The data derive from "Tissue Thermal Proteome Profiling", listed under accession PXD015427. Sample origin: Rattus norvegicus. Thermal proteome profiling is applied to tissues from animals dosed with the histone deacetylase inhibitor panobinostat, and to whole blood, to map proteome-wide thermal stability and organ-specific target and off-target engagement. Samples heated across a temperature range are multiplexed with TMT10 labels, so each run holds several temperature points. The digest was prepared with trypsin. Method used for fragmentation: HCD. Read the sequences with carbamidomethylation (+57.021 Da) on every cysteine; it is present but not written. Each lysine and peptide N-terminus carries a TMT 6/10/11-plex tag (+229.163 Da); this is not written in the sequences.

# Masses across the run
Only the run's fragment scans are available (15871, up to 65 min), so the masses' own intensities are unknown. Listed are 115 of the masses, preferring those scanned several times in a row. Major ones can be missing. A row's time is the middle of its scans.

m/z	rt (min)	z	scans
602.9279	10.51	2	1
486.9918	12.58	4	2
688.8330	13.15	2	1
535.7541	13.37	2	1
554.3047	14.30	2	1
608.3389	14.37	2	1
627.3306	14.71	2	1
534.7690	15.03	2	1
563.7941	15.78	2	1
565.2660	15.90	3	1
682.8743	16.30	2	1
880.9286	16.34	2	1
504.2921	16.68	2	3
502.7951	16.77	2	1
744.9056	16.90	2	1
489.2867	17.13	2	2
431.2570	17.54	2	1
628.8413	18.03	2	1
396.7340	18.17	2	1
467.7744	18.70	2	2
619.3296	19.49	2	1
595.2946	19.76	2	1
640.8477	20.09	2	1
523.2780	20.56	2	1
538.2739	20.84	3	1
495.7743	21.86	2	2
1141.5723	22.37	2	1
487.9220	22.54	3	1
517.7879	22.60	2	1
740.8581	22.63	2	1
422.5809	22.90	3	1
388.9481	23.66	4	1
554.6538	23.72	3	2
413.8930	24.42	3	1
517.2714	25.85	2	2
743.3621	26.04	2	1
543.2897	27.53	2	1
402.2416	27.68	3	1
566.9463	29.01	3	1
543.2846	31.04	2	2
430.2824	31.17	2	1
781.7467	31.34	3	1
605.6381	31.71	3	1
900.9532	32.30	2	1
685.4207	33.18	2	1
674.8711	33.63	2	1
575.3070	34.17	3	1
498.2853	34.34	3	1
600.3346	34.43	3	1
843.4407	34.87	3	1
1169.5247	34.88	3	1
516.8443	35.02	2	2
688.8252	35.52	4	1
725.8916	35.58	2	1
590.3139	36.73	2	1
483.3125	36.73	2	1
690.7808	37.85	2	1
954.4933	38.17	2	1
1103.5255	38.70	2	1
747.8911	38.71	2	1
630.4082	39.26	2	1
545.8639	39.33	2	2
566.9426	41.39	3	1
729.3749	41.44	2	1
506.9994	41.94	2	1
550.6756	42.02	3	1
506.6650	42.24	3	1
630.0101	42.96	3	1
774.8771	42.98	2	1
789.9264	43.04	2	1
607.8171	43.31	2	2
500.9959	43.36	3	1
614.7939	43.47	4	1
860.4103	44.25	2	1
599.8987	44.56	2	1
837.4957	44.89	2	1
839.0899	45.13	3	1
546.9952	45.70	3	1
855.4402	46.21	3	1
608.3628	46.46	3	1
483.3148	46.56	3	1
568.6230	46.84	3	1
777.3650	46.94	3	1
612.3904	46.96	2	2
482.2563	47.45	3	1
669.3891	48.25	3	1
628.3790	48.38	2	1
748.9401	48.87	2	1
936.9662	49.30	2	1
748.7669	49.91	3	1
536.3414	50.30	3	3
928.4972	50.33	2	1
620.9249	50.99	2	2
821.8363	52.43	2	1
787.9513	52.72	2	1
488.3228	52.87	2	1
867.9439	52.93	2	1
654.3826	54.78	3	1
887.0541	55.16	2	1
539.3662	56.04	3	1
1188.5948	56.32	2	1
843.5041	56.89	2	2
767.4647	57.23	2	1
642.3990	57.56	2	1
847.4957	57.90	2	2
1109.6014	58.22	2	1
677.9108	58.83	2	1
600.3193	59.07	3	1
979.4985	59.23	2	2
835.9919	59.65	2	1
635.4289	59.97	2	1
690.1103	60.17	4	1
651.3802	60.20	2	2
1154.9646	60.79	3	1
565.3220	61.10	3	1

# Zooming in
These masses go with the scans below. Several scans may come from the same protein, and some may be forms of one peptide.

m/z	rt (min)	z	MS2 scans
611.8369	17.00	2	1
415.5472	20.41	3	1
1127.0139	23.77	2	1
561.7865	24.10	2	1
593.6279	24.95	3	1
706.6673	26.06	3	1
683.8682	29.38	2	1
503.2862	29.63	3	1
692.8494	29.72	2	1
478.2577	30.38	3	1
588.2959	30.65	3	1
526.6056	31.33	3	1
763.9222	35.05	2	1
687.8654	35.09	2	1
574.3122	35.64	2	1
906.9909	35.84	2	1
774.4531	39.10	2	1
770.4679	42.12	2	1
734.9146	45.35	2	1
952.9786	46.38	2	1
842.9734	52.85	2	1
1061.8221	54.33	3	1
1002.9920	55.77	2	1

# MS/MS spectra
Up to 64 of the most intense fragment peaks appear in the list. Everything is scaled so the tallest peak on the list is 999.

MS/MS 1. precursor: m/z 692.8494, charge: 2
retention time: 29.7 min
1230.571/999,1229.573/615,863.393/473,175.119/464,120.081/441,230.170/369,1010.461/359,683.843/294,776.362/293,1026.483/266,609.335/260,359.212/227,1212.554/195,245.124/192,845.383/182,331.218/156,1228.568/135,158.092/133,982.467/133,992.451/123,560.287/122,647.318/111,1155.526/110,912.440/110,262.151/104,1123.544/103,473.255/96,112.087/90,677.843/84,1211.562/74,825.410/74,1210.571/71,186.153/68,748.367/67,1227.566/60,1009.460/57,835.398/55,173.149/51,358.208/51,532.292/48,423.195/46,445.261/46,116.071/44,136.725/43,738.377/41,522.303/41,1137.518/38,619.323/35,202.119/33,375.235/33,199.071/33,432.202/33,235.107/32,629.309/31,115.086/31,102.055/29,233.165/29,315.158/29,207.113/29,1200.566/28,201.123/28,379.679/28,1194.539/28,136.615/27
Explained peaks: 102.055 -> E immonium, 112.087 -> R-NH3 immonium, 120.081 -> F immonium, 158.092 -> y1-NH3+, 175.119 -> y1+, 201.123 -> int. IS, 207.113 -> int. SF-CO, 230.170 -> whole tag, 235.107 -> int. SF, 245.124 -> y2-NH3+, 262.151 -> y2+, 331.218 -> a1+, 358.208 -> y3-NH3+, 359.212 -> b1+, 375.235 -> y3+, 445.261 -> a2+, 473.255 -> b2+, 522.303 -> y4+, 532.292 -> a3+, 560.287 -> b3+, 609.335 -> y5+, 619.323 -> a4+, 629.309 -> b4-H2O+, 647.318 -> b4+, 683.843 -> prec-H2O++, 738.377 -> y6+, 748.367 -> a5+, 776.362 -> b5+, 825.410 -> y7+, 835.398 -> a6+, 845.383 -> b6-H2O+, 863.393 -> b6+, 912.440 -> y8+, 982.467 -> a7+, 992.451 -> b7-H2O+, 1009.460 -> y9-NH3+, 1010.461 -> b7+, 1026.483 -> y9+, 1123.544 -> b8+, 1210.571 -> b9+
First choice: ENSSESFISR, probability 0.99

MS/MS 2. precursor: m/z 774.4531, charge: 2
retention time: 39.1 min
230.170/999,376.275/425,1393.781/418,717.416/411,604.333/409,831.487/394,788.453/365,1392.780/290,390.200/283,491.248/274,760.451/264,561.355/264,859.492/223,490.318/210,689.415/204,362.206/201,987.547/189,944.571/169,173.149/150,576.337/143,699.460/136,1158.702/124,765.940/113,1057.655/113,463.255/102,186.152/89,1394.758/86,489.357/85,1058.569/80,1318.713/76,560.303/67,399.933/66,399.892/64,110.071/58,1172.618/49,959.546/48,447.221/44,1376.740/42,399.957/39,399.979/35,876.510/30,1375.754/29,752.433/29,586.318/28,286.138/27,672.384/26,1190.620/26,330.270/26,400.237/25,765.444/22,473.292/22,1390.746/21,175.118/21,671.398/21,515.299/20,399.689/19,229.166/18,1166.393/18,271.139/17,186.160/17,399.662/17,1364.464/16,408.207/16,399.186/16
Explained peaks: 230.170 -> whole tag, 271.139 -> int. AAQ, 362.206 -> a1+, 376.275 -> y1+, 390.200 -> b1+, 463.255 -> a2+, 473.292 -> y2-NH3+, 490.318 -> y2+, 491.248 -> b2+, 561.355 -> y3+, 576.337 -> a3+, 586.318 -> b3-H2O+, 604.333 -> b3+, 671.398 -> y4-H2O+, 672.384 -> y4-NH3+, 689.415 -> y4+, 717.416 -> b4+, 760.451 -> y5+, 765.444 -> prec-H2O++, 765.940 -> prec-NH3++, 788.453 -> b5+, 831.487 -> y6+, 859.492 -> b6+, 944.571 -> y7+, 987.547 -> b7+, 1057.655 -> y8+, 1158.702 -> y9+, 1172.618 -> b9+
First choice: CTLLAAQANK, probability 0.99

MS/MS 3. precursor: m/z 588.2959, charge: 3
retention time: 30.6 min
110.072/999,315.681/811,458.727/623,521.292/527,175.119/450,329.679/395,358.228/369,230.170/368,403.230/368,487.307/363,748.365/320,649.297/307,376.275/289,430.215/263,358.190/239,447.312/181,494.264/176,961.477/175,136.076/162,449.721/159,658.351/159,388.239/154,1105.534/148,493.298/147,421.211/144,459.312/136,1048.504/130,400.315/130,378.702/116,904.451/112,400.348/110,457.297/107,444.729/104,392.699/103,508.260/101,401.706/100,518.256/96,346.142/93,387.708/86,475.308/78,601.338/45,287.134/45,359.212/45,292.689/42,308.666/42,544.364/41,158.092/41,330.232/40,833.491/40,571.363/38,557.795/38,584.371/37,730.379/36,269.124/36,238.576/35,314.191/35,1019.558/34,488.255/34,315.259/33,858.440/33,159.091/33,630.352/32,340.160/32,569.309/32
Explained peaks: 110.072 -> H immonium, 136.076 -> Y immonium, 158.092 -> y1-NH3+, 175.119 -> y1+, 230.170 -> whole tag, 287.134 -> y2-NH3+, 329.679 -> b3++, 330.232 -> a1+, 346.142 -> int. VMD, 358.190 -> b4++, 358.228 -> b1+, 392.699 -> b5-H2O++, 401.706 -> b5++, 403.230 -> y3+, 421.211 -> b6-H2O++, 430.215 -> b6++, 449.721 -> b7-H2O++, 458.727 -> b7++, 493.298 -> a2+, 508.260 -> b8++, 518.256 -> y4+, 521.292 -> b2+, 557.795 -> b9++, 630.352 -> a3+, 649.297 -> y5+, 658.351 -> b3+, 748.365 -> y6+, 904.451 -> y8+, 961.477 -> y9+, 1048.504 -> y10+, 1105.534 -> y11+
First choice: QYHGSGGVVMDVER, probability 0.99

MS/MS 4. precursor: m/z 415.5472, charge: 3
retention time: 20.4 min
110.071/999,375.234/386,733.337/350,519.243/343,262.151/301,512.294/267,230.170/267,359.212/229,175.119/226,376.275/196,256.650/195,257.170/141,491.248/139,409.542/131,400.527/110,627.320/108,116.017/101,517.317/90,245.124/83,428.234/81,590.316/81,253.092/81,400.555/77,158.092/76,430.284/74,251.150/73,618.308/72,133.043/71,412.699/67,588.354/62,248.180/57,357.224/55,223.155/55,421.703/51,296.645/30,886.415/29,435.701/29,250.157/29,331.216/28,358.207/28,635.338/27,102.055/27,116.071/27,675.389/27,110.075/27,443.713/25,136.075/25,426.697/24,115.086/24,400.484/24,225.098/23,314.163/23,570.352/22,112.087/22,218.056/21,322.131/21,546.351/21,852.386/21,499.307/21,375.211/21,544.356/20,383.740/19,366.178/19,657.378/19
Explained peaks: 102.055 -> E immonium, 110.071 -> H immonium, 112.087 -> R-NH3 immonium, 133.043 -> C(cam) immonium, 158.092 -> y1-NH3+, 175.119 -> y1+, 223.155 -> int. HL-CO, 225.098 -> int. DH-CO, 230.170 -> whole tag, 245.124 -> y2-NH3+, 251.150 -> int. HL, 253.092 -> int. DH, 256.650 -> y4++, 262.151 -> y2+, 314.163 -> y5++, 331.216 -> a1+, 357.224 -> y3-H2O+, 358.207 -> y3-NH3+, 359.212 -> b1+, 366.178 -> int. DHL, 375.234 -> y3+, 409.542 -> prec-H2O+++, 426.697 -> b5-H2O++, 435.701 -> b5++, 443.713 -> y7++, 491.248 -> a2+, 512.294 -> y4+, 519.243 -> b2+, 590.316 -> a3+, 618.308 -> b3+, 627.320 -> y5+, 733.337 -> b4+, 852.386 -> b5-H2O+, 886.415 -> y7+
First choice: ECVDHLSR, probability 0.99

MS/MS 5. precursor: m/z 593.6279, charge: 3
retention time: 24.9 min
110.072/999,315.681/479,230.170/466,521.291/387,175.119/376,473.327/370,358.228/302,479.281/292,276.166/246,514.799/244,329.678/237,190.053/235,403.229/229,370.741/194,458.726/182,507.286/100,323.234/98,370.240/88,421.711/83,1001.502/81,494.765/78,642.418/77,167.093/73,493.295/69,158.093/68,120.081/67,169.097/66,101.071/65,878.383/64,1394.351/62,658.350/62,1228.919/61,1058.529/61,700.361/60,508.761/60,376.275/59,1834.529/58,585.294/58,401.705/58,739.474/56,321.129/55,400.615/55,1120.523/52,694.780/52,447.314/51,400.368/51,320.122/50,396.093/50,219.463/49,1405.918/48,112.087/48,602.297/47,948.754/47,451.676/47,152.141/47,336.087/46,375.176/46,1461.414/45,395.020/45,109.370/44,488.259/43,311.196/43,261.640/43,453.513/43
Relative to scan 3, the neutral mass is about 16.00 Da heavier. Recurring here: scan 3's b1+, b2+, b3+, b3++, b5++, b7++, y1+ and y3+.
Explained peaks: 101.071 -> Q immonium, 110.072 -> H immonium, 112.087 -> R-NH3 immonium, 158.093 -> y1-NH3+, 175.119 -> y1+, 230.170 -> whole tag, 329.678 -> b3++, 358.228 -> b1+, 401.705 -> b5++, 403.229 -> y3+, 458.726 -> b7++, 493.295 -> a2+, 521.291 -> b2+, 658.350 -> b3+, 700.361 -> y6-CH4SO+
First choice: QYHGSGGVVM(+15.99)DVER, probability 0.99

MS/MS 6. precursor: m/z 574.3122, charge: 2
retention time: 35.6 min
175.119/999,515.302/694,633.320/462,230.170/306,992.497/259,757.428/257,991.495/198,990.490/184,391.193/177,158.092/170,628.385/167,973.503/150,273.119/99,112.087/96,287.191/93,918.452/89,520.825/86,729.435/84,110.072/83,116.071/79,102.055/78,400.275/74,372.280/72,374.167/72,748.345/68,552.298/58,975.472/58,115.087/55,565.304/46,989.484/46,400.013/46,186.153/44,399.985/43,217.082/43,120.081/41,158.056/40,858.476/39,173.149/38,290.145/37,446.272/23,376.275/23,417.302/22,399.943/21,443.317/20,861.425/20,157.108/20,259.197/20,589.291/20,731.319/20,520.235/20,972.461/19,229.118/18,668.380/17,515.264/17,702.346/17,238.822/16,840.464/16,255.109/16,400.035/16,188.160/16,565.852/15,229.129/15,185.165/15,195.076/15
Explained peaks: 102.055 -> E immonium, 112.087 -> R-NH3 immonium, 157.108 -> y1-H2O+, 158.092 -> y1-NH3+, 175.119 -> y1+, 217.082 -> int. TD, 229.118 -> int. LD, 230.170 -> whole tag, 259.197 -> a1+, 273.119 -> y2-NH3+, 287.191 -> b1+, 290.145 -> y2+, 372.280 -> a2+, 374.167 -> y3-NH3+, 391.193 -> y3+, 400.275 -> b2+, 515.302 -> b3+, 520.235 -> y4+, 565.304 -> prec-H2O++, 628.385 -> b4+, 633.320 -> y5+, 729.435 -> a5+, 731.319 -> y6-NH3+, 748.345 -> y6+, 757.428 -> b5+, 840.464 -> b6-H2O+, 858.476 -> b6+, 861.425 -> y7+, 973.503 -> b7+
First choice: GLDLETDR, probability 0.99

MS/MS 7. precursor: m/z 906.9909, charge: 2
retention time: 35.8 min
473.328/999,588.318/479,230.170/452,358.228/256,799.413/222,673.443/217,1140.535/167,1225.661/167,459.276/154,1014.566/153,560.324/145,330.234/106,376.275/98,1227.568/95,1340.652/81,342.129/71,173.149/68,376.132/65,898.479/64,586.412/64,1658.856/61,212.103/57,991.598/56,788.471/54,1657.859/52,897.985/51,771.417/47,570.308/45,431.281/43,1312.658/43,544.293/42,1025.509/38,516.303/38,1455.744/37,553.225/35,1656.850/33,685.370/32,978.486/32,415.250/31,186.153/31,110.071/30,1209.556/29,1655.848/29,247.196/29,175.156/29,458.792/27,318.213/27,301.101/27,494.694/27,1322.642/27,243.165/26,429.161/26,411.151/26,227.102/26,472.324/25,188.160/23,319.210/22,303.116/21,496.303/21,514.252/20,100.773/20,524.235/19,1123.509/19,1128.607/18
Explained peaks: 212.103 -> int. PN, 227.102 -> int. EP, 230.170 -> whole tag, 330.234 -> a1+, 342.129 -> int. PED, 358.228 -> b1+, 376.275 -> y1+, 429.161 -> int. PEDS, 431.281 -> a2+, 459.276 -> b2+, 473.328 -> y2+, 553.225 -> int. PNPED, 560.324 -> a3+, 570.308 -> b3-H2O+, 586.412 -> y3+, 588.318 -> b3+, 673.443 -> y4+, 685.370 -> b4+, 771.417 -> a5+, 788.471 -> y5+, 799.413 -> b5+, 897.985 -> prec-H2O++, 898.479 -> prec-NH3++, 1014.566 -> y7+, 1025.509 -> b7+, 1123.509 -> b8-NH3+, 1128.607 -> y8+, 1140.535 -> b8+, 1209.556 -> b9-H2O+, 1225.661 -> y9+, 1227.568 -> b9+, 1312.658 -> a10+, 1322.642 -> b10-H2O+, 1340.652 -> b10+, 1455.744 -> y11+
First choice: QTEPNPEDSLPK, probability 0.99

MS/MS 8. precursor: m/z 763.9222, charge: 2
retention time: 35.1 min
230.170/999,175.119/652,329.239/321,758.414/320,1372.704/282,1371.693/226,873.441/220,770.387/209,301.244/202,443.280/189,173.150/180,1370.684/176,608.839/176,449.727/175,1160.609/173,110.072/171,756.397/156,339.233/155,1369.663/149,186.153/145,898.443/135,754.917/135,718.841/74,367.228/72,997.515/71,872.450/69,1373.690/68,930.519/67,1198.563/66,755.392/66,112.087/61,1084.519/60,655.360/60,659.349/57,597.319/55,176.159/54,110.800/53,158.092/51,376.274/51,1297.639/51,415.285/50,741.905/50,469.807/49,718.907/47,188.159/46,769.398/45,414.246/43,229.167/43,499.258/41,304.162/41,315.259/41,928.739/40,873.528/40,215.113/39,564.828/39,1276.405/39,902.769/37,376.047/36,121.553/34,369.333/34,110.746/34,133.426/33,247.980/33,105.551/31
Explained peaks: 110.072 -> H immonium, 112.087 -> R-NH3 immonium, 158.092 -> y1-NH3+, 175.119 -> y1+, 230.170 -> whole tag, 304.162 -> y2+, 339.233 -> a1+, 367.228 -> b1+, 449.727 -> b6++, 499.258 -> b7++, 597.319 -> b3+, 754.917 -> prec-H2O++, 769.398 -> b5+, 898.443 -> b6+, 930.519 -> y8+, 997.515 -> b7+, 1160.609 -> y10+
First choice: HTETAEVLLER, probability 0.99
Further peaks fit a co-eluting peptide: VNPDDVGGEALGR [z=2] - 443.280 -> b2+, 655.360 -> b4+, 659.349 -> y7+, 758.414 -> y8+, 770.387 -> b5+, 873.441 -> y9+

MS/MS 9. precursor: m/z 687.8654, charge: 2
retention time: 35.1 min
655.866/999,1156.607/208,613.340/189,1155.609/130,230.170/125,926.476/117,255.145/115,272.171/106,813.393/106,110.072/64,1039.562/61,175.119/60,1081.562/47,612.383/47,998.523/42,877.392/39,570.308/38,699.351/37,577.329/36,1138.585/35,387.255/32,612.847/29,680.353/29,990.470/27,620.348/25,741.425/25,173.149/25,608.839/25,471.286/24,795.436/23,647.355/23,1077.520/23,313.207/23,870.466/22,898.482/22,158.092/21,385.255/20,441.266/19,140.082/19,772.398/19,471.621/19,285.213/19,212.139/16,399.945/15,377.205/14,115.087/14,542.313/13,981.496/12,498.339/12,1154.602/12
Explained peaks: 158.092 -> y1-NH3+, 175.119 -> y1+, 230.170 -> whole tag, 255.145 -> y2-NH3+, 272.171 -> y2+, 377.205 -> b1+, 385.255 -> y3+, 441.266 -> b2-CH4SO+, 498.339 -> y4+, 570.308 -> b3-CH4SO+, 612.383 -> y5+, 655.866 -> prec-CH4SO++, 699.351 -> b4-CH4SO+, 741.425 -> y6+, 813.393 -> b5-CH4SO+, 870.466 -> y7+, 877.392 -> b5+, 926.476 -> b6-CH4SO+, 981.496 -> y8-NH3+, 990.470 -> b6+, 998.523 -> y8+, 1039.562 -> b7-CH4SO+
First choice: M(+15.99)QEENLIPR, probability 0.99

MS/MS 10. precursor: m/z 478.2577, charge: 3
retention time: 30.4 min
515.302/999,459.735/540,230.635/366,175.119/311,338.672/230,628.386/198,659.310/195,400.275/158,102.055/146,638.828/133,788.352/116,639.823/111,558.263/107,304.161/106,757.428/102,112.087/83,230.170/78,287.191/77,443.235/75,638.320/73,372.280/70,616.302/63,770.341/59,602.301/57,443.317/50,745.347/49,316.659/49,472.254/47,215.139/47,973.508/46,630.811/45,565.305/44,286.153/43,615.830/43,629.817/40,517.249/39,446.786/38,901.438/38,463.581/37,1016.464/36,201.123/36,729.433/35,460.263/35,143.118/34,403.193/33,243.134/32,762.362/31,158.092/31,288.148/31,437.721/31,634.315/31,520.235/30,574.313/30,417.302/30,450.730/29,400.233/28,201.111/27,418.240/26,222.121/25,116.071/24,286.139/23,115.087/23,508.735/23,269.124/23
Compared with scan 6, the neutral mass is about 285.14 Da heavier. Shared peaks include scan 6's b1+, b2+, b3+, b4+, b5+, b7+ and y1+.
Explained peaks: 102.055 -> E immonium, 112.087 -> R-NH3 immonium, 158.092 -> y1-NH3+, 175.119 -> y1+, 215.139 -> int. LE-CO, 222.121 -> y3-NH3++, 230.170 -> whole tag, 230.635 -> y3++, 243.134 -> int. LE, 286.153 -> y2-H2O+, 287.191 -> b1+, 288.148 -> y4++, 304.161 -> y2+, 338.672 -> y5++, 372.280 -> a2+, 400.275 -> b2+, 403.193 -> y6++, 443.235 -> y3-NH3+, 450.730 -> y7-H2O++, 459.735 -> y7++, 460.263 -> y3+, 472.254 -> prec-H2O+++, 508.735 -> y8-NH3++, 515.302 -> b3+, 517.249 -> y8++, 558.263 -> y4-NH3+, 565.305 -> b8++, 628.386 -> b4+, 659.310 -> y5-NH3+, 729.433 -> a5+, 757.428 -> b5+, 788.352 -> y6-NH3+, 901.438 -> y7-NH3+, 973.508 -> b7+, 1016.464 -> y8-NH3+
First choice: GLDLETDRER, probability 0.99

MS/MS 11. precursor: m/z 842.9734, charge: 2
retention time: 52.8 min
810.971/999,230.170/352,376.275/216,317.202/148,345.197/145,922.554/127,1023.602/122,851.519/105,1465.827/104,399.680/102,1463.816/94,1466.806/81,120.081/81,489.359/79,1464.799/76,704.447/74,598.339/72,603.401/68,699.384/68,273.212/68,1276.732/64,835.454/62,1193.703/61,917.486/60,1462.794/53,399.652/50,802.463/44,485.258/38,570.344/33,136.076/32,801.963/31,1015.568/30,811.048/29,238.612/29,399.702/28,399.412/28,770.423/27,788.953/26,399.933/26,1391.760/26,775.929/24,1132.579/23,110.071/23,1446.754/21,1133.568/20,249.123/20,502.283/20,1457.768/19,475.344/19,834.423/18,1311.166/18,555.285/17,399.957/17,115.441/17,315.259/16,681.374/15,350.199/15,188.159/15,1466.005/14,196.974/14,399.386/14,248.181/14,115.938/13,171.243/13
Explained peaks: 120.081 -> F immonium, 230.170 -> whole tag, 317.202 -> a1+, 345.197 -> b1+, 376.275 -> y1+, 485.258 -> b3-CH4SO+, 489.359 -> y2+, 598.339 -> b4-CH4SO+, 603.401 -> y3+, 699.384 -> b5-CH4SO+, 704.447 -> y4+, 770.423 -> b6-CH4SO+, 810.971 -> prec-CH4SO++, 834.423 -> b6+, 851.519 -> y5+, 917.486 -> b7-CH4SO+, 922.554 -> y6+, 1023.602 -> y7+, 1132.579 -> b9-CH4SO+, 1193.703 -> y9+
First choice: DM(+15.99)GLTAFTNLK, probability 0.99

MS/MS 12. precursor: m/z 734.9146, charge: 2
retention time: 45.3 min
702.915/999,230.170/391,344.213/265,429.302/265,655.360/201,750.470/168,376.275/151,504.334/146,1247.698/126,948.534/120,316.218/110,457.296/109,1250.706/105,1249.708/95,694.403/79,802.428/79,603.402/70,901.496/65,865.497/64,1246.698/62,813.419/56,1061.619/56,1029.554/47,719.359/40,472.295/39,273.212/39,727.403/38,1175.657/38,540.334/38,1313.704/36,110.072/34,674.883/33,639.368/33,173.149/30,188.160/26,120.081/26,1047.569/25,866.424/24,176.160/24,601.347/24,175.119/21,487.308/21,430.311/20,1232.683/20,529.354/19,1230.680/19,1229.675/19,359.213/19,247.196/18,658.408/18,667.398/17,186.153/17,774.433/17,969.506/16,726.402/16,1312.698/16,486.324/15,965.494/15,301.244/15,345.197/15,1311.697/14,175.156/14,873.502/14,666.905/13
Explained peaks: 120.081 -> F immonium, 230.170 -> whole tag, 316.218 -> a1+, 344.213 -> b1+, 376.275 -> y1+, 429.302 -> a2+, 457.296 -> b2+, 486.324 -> y2-H2O+, 487.308 -> y2-NH3+, 504.334 -> y2+, 540.334 -> b3-CH4SO+, 603.402 -> y3+, 655.360 -> b4-CH4SO+, 702.915 -> prec-CH4SO++, 719.359 -> b4+, 726.402 -> prec-NH3++, 750.470 -> y4+, 802.428 -> b5-CH4SO+, 865.497 -> y5+, 866.424 -> b5+, 901.496 -> b6-CH4SO+, 948.534 -> y6-CH4SO+, 965.494 -> b6+, 1029.554 -> b7-CH4SO+, 1061.619 -> y7-CH4SO+
First choice: NIM(+15.99)DFVQK, probability 0.99

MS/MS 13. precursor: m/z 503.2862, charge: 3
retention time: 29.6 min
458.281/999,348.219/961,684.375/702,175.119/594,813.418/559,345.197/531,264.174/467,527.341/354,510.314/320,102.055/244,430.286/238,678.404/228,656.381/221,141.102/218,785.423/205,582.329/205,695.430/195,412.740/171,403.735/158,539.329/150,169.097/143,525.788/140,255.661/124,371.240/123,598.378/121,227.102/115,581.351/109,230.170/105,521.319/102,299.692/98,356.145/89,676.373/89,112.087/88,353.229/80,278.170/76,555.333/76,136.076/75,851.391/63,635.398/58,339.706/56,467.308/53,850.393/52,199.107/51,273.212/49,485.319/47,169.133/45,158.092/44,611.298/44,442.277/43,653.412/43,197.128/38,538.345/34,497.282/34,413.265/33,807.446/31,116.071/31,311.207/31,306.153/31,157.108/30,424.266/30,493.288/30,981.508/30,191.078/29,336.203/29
Explained peaks: 102.055 -> E immonium, 112.087 -> R-NH3 immonium, 141.102 -> int. PA-CO, 157.108 -> y1-H2O+, 158.092 -> y1-NH3+, 169.097 -> int. PA, 169.133 -> int. PV-CO, 175.119 -> y1+, 197.128 -> int. PV, 199.107 -> int. PE-CO, 227.102 -> int. PE, 230.170 -> whole tag, 255.661 -> y4-NH3++, 264.174 -> y4++, 299.692 -> y5++, 339.706 -> y6-NH3++, 345.197 -> b1+, 348.219 -> y6++, 353.229 -> int. PVR, 356.145 -> int. PEE, 403.735 -> y7-H2O++, 412.740 -> y7++, 413.265 -> y3-NH3+, 424.266 -> int. APVR, 430.286 -> y3+, 458.281 -> b2+, 497.282 -> prec-H2O+++, 510.314 -> y4-NH3+, 521.319 -> int. PAPVR, 525.788 -> y9++, 527.341 -> y4+, 555.333 -> b3+, 581.351 -> y5-NH3+, 582.329 -> y10++, 598.378 -> y5+, 656.381 -> a4+, 678.404 -> y6-NH3+, 684.375 -> b4+, 695.430 -> y6+, 785.423 -> a5+, 807.446 -> y7-NH3+, 813.418 -> b5+, 981.508 -> b7+
First choice: DLPEEPAPVRR, probability 0.99

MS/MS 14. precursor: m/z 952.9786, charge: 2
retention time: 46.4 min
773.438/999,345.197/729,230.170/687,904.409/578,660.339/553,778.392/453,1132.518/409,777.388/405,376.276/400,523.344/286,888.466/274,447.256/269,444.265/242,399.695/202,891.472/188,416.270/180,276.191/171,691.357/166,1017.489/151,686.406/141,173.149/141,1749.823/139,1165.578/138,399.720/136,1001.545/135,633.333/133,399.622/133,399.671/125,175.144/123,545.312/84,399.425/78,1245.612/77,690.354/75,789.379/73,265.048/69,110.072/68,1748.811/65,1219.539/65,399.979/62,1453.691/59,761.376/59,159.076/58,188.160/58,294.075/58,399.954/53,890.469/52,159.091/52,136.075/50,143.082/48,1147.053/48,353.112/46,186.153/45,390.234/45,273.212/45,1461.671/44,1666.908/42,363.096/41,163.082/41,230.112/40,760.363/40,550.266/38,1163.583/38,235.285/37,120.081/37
Explained peaks: 120.081 -> F immonium, 136.075 -> Y immonium, 230.170 -> whole tag, 345.197 -> b1+, 376.276 -> y1+, 416.270 -> a2+, 444.265 -> b2+, 523.344 -> y2+, 545.312 -> b3+, 660.339 -> b4+, 686.406 -> y3+, 773.438 -> y4+, 789.379 -> b5+, 888.466 -> y5+, 904.409 -> b6+, 1001.545 -> y6+, 1017.489 -> b7+, 1132.518 -> b8+, 1219.539 -> b9+, 1245.612 -> y8+
First choice: DVTDEDLN(+0.98)SYFK, probability 0.99

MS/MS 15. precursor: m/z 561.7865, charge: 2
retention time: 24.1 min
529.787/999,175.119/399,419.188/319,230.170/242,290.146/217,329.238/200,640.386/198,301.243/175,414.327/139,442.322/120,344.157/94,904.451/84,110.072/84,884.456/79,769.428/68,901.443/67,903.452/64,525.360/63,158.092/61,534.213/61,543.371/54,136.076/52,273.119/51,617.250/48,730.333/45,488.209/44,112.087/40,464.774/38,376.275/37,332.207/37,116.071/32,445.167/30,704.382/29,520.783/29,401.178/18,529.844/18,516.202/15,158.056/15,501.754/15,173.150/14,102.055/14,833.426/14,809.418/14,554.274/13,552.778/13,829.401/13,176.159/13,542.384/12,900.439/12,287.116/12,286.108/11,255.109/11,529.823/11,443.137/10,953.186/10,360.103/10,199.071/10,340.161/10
Explained peaks: 102.055 -> E immonium, 112.087 -> R-NH3 immonium, 158.092 -> y1-NH3+, 175.119 -> y1+, 230.170 -> whole tag, 273.119 -> y2-NH3+, 290.146 -> y2+, 301.243 -> a1+, 329.238 -> b1+, 360.103 -> int. N(+0.98)ED, 401.178 -> y3-H2O+, 414.327 -> a2+, 419.188 -> y3+, 442.322 -> b2+, 516.202 -> y4-H2O+, 525.360 -> b3-CH4SO+, 529.787 -> prec-CH4SO++, 534.213 -> y4+, 552.778 -> prec-H2O++, 617.250 -> y5-CH4SO+, 640.386 -> b4-CH4SO+, 704.382 -> b4+, 730.333 -> y6-CH4SO+, 769.428 -> b5-CH4SO+, 833.426 -> b5+, 884.456 -> b6-CH4SO+
First choice: VIM(+15.99)N(+0.98)EDR, probability 0.99

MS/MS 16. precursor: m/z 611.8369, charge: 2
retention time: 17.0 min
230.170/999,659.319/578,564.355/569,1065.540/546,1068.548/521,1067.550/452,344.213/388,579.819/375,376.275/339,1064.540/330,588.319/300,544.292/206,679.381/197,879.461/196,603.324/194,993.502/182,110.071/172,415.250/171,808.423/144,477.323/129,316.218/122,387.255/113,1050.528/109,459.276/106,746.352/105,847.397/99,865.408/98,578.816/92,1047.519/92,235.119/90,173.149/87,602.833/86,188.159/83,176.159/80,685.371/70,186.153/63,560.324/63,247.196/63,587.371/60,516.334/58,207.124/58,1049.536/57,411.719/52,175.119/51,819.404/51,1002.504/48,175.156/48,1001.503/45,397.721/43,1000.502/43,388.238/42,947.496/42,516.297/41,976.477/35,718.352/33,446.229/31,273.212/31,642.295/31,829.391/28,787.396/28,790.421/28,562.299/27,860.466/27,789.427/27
Explained peaks: 230.170 -> whole tag, 316.218 -> a1+, 344.213 -> b1+, 376.275 -> y1+, 387.255 -> a2+, 415.250 -> b2+, 477.323 -> y2+, 516.297 -> a3+, 544.292 -> b3+, 564.355 -> y3+, 602.833 -> prec-H2O++, 603.324 -> prec-NH3++, 642.295 -> b4-NH3+, 659.319 -> b4+, 679.381 -> y4+, 718.352 -> a5+, 746.352 -> b5+, 790.421 -> y5-H2O+, 808.423 -> y5+, 819.404 -> a6+, 829.391 -> b6-H2O+, 847.397 -> b6+, 879.461 -> y6+
First choice: NAEDSTK, probability 0.99

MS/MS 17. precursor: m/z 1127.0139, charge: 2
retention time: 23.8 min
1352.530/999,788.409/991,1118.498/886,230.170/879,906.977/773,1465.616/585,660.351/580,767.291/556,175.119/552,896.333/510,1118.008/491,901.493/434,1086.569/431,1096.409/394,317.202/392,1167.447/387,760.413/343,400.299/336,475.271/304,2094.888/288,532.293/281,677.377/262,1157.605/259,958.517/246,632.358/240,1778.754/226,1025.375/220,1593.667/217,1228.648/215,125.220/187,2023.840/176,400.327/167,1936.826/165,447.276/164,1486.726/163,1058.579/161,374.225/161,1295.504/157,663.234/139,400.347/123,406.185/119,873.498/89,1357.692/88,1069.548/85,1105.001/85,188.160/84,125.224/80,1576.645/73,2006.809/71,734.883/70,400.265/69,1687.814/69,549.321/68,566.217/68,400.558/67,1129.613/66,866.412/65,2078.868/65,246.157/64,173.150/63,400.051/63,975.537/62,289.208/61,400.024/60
Explained peaks: 175.119 -> y1+, 230.170 -> whole tag, 246.157 -> y2+, 289.208 -> a1+, 317.202 -> b1+, 374.225 -> b2+, 406.185 -> y3+, 447.276 -> a3+, 475.271 -> b3+, 532.293 -> b4+, 566.217 -> y4+, 632.358 -> a5+, 660.351 -> b5+, 663.234 -> y5-NH3+, 760.413 -> a6+, 767.291 -> y6+, 788.409 -> b6+, 873.498 -> a7+, 896.333 -> y7+, 901.493 -> b7+, 958.517 -> b8+, 1025.375 -> y8+, 1058.579 -> a9+, 1069.548 -> b9-NH3+, 1086.569 -> b9+, 1096.409 -> y9+, 1118.008 -> prec-H2O++, 1118.498 -> prec-NH3++, 1129.613 -> a10+, 1157.605 -> b10+, 1167.447 -> y10+, 1228.648 -> b11+, 1295.504 -> y11+, 1352.530 -> y12+, 1357.692 -> b12+, 1465.616 -> y13+, 1486.726 -> b13+, 1576.645 -> y14-NH3+, 1593.667 -> y14+, 1687.814 -> b15+, 1778.754 -> y16+, 1936.826 -> y18+
First choice: SGTGQQLGQAAEESNCCAR, probability 0.99

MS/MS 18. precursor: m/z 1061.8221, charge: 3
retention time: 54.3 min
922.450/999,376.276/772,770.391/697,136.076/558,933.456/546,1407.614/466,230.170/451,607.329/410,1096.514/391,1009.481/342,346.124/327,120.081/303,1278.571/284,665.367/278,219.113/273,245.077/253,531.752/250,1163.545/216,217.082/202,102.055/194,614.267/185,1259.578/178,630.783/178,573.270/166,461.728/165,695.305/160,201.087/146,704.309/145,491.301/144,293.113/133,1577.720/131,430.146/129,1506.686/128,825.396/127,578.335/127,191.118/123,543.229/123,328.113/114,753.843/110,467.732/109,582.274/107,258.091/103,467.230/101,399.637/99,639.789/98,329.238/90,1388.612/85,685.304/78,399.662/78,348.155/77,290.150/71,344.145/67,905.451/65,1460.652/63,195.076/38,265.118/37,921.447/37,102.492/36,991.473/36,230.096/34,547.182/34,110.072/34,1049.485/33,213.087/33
Explained peaks: 102.055 -> E immonium, 120.081 -> F immonium, 136.076 -> Y immonium, 191.118 -> int. AF-CO, 201.087 -> int. AE, 217.082 -> int. TD, 219.113 -> int. AF, 230.096 -> int. PC-CO, 230.170 -> whole tag, 245.077 -> int. DE, 258.091 -> int. PC, 265.118 -> int. YE-CO, 290.150 -> int. AFA, 293.113 -> int. YE, 328.113 -> int. ETD-H2O, 329.238 -> b1+, 344.145 -> int. DEV, 346.124 -> int. ETD, 348.155 -> int. FAE, 376.276 -> y1+, 461.728 -> y6++, 491.301 -> y2+, 547.182 -> int. PCSSD, 578.335 -> y3+, 607.329 -> b3+, 665.367 -> y4+, 770.391 -> b4+, 825.396 -> y5+, 922.450 -> y6+, 933.456 -> b5+, 991.473 -> y7-H2O+, 1009.481 -> y7+, 1096.514 -> y8+, 1163.545 -> b7+, 1259.578 -> y9+, 1278.571 -> b8+, 1388.612 -> y10+, 1407.614 -> b9+, 1506.686 -> b10+, 1577.720 -> b11+
First choice: VYDYYETDEVAFAEYSSPCSSDK, probability 0.99

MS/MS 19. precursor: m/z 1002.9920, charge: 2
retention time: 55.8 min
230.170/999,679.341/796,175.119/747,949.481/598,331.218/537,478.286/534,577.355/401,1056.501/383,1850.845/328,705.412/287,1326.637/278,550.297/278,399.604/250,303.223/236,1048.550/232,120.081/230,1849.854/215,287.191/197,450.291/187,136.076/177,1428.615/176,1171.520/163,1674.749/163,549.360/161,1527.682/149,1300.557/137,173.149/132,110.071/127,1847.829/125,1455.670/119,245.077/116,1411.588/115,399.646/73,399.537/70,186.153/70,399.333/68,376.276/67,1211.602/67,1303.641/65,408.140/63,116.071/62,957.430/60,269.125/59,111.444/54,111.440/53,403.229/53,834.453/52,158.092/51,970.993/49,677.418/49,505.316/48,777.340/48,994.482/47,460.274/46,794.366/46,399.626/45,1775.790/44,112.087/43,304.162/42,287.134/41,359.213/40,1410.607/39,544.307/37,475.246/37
Explained peaks: 112.087 -> R-NH3 immonium, 120.081 -> F immonium, 136.076 -> Y immonium, 158.092 -> y1-NH3+, 175.119 -> y1+, 230.170 -> whole tag, 245.077 -> int. ED, 287.134 -> y2-NH3+, 303.223 -> a1+, 304.162 -> y2+, 331.218 -> b1+, 403.229 -> y3+, 408.140 -> int. YDE, 450.291 -> a2+, 460.274 -> b2-H2O+, 478.286 -> b2+, 549.360 -> a3+, 550.297 -> y4+, 577.355 -> b3+, 677.418 -> a4+, 679.341 -> y5+, 705.412 -> b4+, 777.340 -> y6-NH3+, 794.366 -> y6+, 834.453 -> b5+, 949.481 -> b6+, 957.430 -> y7+, 994.482 -> prec-NH3++, 1048.550 -> b7+, 1056.501 -> y8+, 1171.520 -> y9+, 1211.602 -> b8+, 1300.557 -> y10+, 1326.637 -> b9+, 1410.607 -> y11-H2O+, 1411.588 -> y11-NH3+, 1428.615 -> y11+, 1455.670 -> b10+, 1527.682 -> y12+, 1674.749 -> y13+
First choice: TFVQEDVYDEFVER, probability 0.99

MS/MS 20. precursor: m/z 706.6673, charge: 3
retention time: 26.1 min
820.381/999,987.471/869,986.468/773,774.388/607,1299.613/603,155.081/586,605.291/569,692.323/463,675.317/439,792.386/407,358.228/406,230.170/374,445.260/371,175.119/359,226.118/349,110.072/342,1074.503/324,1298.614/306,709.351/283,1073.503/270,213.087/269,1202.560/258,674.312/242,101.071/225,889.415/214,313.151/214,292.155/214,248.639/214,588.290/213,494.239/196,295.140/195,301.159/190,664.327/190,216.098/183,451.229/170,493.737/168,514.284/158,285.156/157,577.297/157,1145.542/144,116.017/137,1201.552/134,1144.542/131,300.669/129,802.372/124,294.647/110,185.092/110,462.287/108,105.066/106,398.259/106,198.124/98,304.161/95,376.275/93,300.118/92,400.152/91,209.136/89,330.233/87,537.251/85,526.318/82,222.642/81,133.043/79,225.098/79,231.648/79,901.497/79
Explained peaks: 101.071 -> Q immonium, 110.072 -> H immonium, 133.043 -> C(cam) immonium, 155.081 -> int. PG, 175.119 -> y1+, 185.092 -> int. SP, 213.087 -> int. PD, 216.098 -> int. SQ, 225.098 -> int. SH, 226.118 -> y3++, 230.170 -> whole tag, 294.647 -> y4++, 295.140 -> int. SQP-H2O, 300.118 -> int. SPD, 304.161 -> y2+, 313.151 -> int. SQP, 330.233 -> a1+, 358.228 -> b1+, 445.260 -> b2+, 451.229 -> y3+, 493.737 -> y8++, 494.239 -> y8++ isotope, 537.251 -> y9++, 577.297 -> a3+, 588.290 -> y4+, 605.291 -> b3+, 664.327 -> a4+, 674.312 -> b4-H2O+, 675.317 -> y5+, 692.323 -> b4+, 774.388 -> y6+, 792.386 -> a5+, 802.372 -> b5-H2O+, 820.381 -> b5+, 889.415 -> y7+, 986.468 -> y8+, 987.471 -> y8+ isotope, 1073.503 -> y9+, 1074.503 -> y9+ isotope, 1144.542 -> y10+, 1145.542 -> y10+ isotope, 1201.552 -> y11+, 1298.614 -> y12+
First choice: QSCSQPGASPDVSHFER, probability 0.99

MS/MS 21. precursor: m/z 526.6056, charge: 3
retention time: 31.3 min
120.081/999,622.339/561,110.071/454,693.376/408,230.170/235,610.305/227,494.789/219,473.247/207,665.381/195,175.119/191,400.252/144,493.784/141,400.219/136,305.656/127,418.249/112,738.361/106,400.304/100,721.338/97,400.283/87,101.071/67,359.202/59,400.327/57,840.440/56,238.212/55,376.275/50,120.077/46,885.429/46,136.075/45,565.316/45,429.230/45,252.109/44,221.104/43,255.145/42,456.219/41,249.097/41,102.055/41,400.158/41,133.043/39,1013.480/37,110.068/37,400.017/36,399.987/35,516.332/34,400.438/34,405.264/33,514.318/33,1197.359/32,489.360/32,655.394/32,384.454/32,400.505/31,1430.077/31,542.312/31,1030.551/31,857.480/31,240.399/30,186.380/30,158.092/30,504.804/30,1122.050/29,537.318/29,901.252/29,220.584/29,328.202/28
Explained peaks: 101.071 -> Q immonium, 110.071 -> H immonium, 120.081 -> F immonium, 158.092 -> y1-NH3+, 175.119 -> y1+, 230.170 -> whole tag, 252.109 -> int. HN, 255.145 -> y2-NH3+, 305.656 -> y5++, 359.202 -> y3+, 418.249 -> b2+, 456.219 -> y4-NH3+, 473.247 -> y4+, 537.318 -> a3+, 565.316 -> b3+, 610.305 -> y5+, 622.339 -> b4+, 665.381 -> a5+, 693.376 -> b5+, 721.338 -> y6-NH3+, 738.361 -> y6+, 840.440 -> b6+, 885.429 -> y7+, 1013.480 -> y9+
First choice: STFGAFQHNSPR, probability 0.99

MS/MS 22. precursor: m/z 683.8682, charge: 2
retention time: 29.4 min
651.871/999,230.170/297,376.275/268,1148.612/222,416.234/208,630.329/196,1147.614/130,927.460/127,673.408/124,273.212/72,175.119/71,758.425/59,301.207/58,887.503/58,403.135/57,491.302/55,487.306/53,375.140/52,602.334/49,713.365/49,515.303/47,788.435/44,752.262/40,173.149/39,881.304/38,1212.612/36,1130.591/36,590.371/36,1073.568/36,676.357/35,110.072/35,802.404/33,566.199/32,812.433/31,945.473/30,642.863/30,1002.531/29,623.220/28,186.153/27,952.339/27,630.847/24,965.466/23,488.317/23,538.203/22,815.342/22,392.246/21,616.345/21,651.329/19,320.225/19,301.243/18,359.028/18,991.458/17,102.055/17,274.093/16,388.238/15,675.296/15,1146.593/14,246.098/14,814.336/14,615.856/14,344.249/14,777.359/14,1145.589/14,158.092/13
Explained peaks: 230.170 -> whole tag, 273.212 -> a1+, 301.207 -> b1+, 376.275 -> y1+, 388.238 -> a2+, 416.234 -> b2+, 487.306 -> a3+, 491.302 -> y2+, 515.303 -> b3+, 590.371 -> y3+, 602.334 -> a4+, 630.329 -> b4+, 651.871 -> prec-CH4SO++, 673.408 -> y4-CH4SO+, 713.365 -> b5-CH4SO+, 777.359 -> b5+, 788.435 -> y5-CH4SO+, 812.433 -> b6-CH4SO+, 887.503 -> y6-CH4SO+, 927.460 -> b7-CH4SO+, 991.458 -> b7+, 1002.531 -> y7-CH4SO+
First choice: ADVDM(+15.99)VDK, probability 0.99

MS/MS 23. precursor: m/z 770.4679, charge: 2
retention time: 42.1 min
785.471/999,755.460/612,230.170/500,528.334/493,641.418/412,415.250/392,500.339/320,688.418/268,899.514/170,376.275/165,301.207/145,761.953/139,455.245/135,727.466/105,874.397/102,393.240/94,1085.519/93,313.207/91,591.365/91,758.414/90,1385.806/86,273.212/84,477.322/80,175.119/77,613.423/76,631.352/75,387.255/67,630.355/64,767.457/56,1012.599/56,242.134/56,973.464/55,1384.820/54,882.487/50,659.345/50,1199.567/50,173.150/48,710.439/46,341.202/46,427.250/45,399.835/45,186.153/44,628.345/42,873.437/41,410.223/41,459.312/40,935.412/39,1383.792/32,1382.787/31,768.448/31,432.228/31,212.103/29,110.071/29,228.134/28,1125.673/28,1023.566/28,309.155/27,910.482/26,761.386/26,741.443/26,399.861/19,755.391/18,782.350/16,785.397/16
Explained peaks: 212.103 -> int. NP, 228.134 -> int. NL, 230.170 -> whole tag, 273.212 -> a1+, 301.207 -> b1+, 309.155 -> int. NPP, 376.275 -> y1+, 387.255 -> a2+, 393.240 -> y5++, 415.250 -> b2+, 459.312 -> y2-H2O+, 477.322 -> y2+, 500.339 -> a3+, 528.334 -> b3+, 591.365 -> y3+, 613.423 -> a4+, 641.418 -> b4+, 688.418 -> y4+, 727.466 -> a5+, 755.460 -> b5+, 761.953 -> prec-NH3++, 767.457 -> y5-H2O+, 768.448 -> y5-NH3+, 785.471 -> y5+, 882.487 -> y6-NH3+, 899.514 -> y6+, 1012.599 -> y7+, 1125.673 -> y8+
First choice: ANLLNPPNTK, probability 0.99

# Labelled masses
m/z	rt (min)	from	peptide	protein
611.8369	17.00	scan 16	NAEDSTK	Wapl
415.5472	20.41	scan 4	ECVDHLSR	Wapl
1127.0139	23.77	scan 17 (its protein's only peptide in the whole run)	SGTGQQLGQAAEESNCCAR	Plscr3 (rests on one peptide)
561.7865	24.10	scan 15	VIM(+15.99)N(+0.98)EDR	F13a1
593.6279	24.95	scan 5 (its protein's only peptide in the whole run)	QYHGSGGVVM(+15.99)DVER	Tmem222 (rests on one peptide)
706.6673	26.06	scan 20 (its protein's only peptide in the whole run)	QSCSQPGASPDVSHFER	Il6st (rests on one peptide)
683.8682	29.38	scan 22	ADVDM(+15.99)VDK	Ankfy1
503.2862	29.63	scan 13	DLPEEPAPVRR	Lrpprc
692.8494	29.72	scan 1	ENSSESFISR	Ankfy1
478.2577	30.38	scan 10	GLDLETDRER	Mov10
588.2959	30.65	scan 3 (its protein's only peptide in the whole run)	QYHGSGGVVMDVER	Tmem222 (rests on one peptide)
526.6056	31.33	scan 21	STFGAFQHNSPR	Mx1
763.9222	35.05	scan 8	HTETAEVLLER	Hibch
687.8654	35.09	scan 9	M(+15.99)QEENLIPR	Lrpprc
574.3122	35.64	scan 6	GLDLETDR	Mov10
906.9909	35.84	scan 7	QTEPNPEDSLPK	Vac14
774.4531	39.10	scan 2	CTLLAAQANK	Ankfy1
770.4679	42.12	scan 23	ANLLNPPNTK	Vac14
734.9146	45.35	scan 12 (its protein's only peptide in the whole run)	NIM(+15.99)DFVQK	Tspan15 (rests on one peptide)
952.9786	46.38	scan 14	DVTDEDLN(+0.98)SYFK	Hibch
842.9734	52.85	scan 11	DM(+15.99)GLTAFTNLK	Mug1 (or a close relative)
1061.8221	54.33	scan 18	VYDYYETDEVAFAEYSSPCSSDK	Mug1 (or a close relative)
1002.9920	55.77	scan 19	TFVQEDVYDEFVER	Aldh2

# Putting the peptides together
- Scans 1, 2 and 22: 3 peptides of Rabankyrin-5 (Ankfy1, D4A1J6). These scans cover residues 34-53 and 280-287 of its 1169 residues.
- Scans 4 and 16: 2 peptides of Wings apart-like protein homolog (Wapl, D4ADT3). These scans cover residues 186-192 and 838-845 of its 1198 residues.
- Scans 6 and 10: 2 peptides of RNA helicase (Mov10, A6K3P8). These scans cover residues 25-34 of its 1004 residues.
- Scans 7 and 23: 2 peptides of Protein VAC14 homolog (Vac14, Q80W92). These scans cover residues 349-360 and 504-513 of its 783 residues.
- Scans 8 and 14: 2 peptides of 3-hydroxyisobutyryl-CoA hydrolase, mitochondrial (Hibch, Q5XIE6). These scans cover residues 31-41 and 365-376 of its 385 residues.
- Scans 9 and 13: 2 peptides of Leucine-rich PPR motif-containing protein, mitochondrial (Lrpprc, Q5SGE0). These scans cover residues 67-77 and 980-988 of its 1392 residues.
- Scans 11 and 18: 2 peptides of Murinoglobulin-1 (Mug1, Q03626). These scans cover residues 672-682 and 1462-1484 of its 1487 residues. Each could also come from a close relative.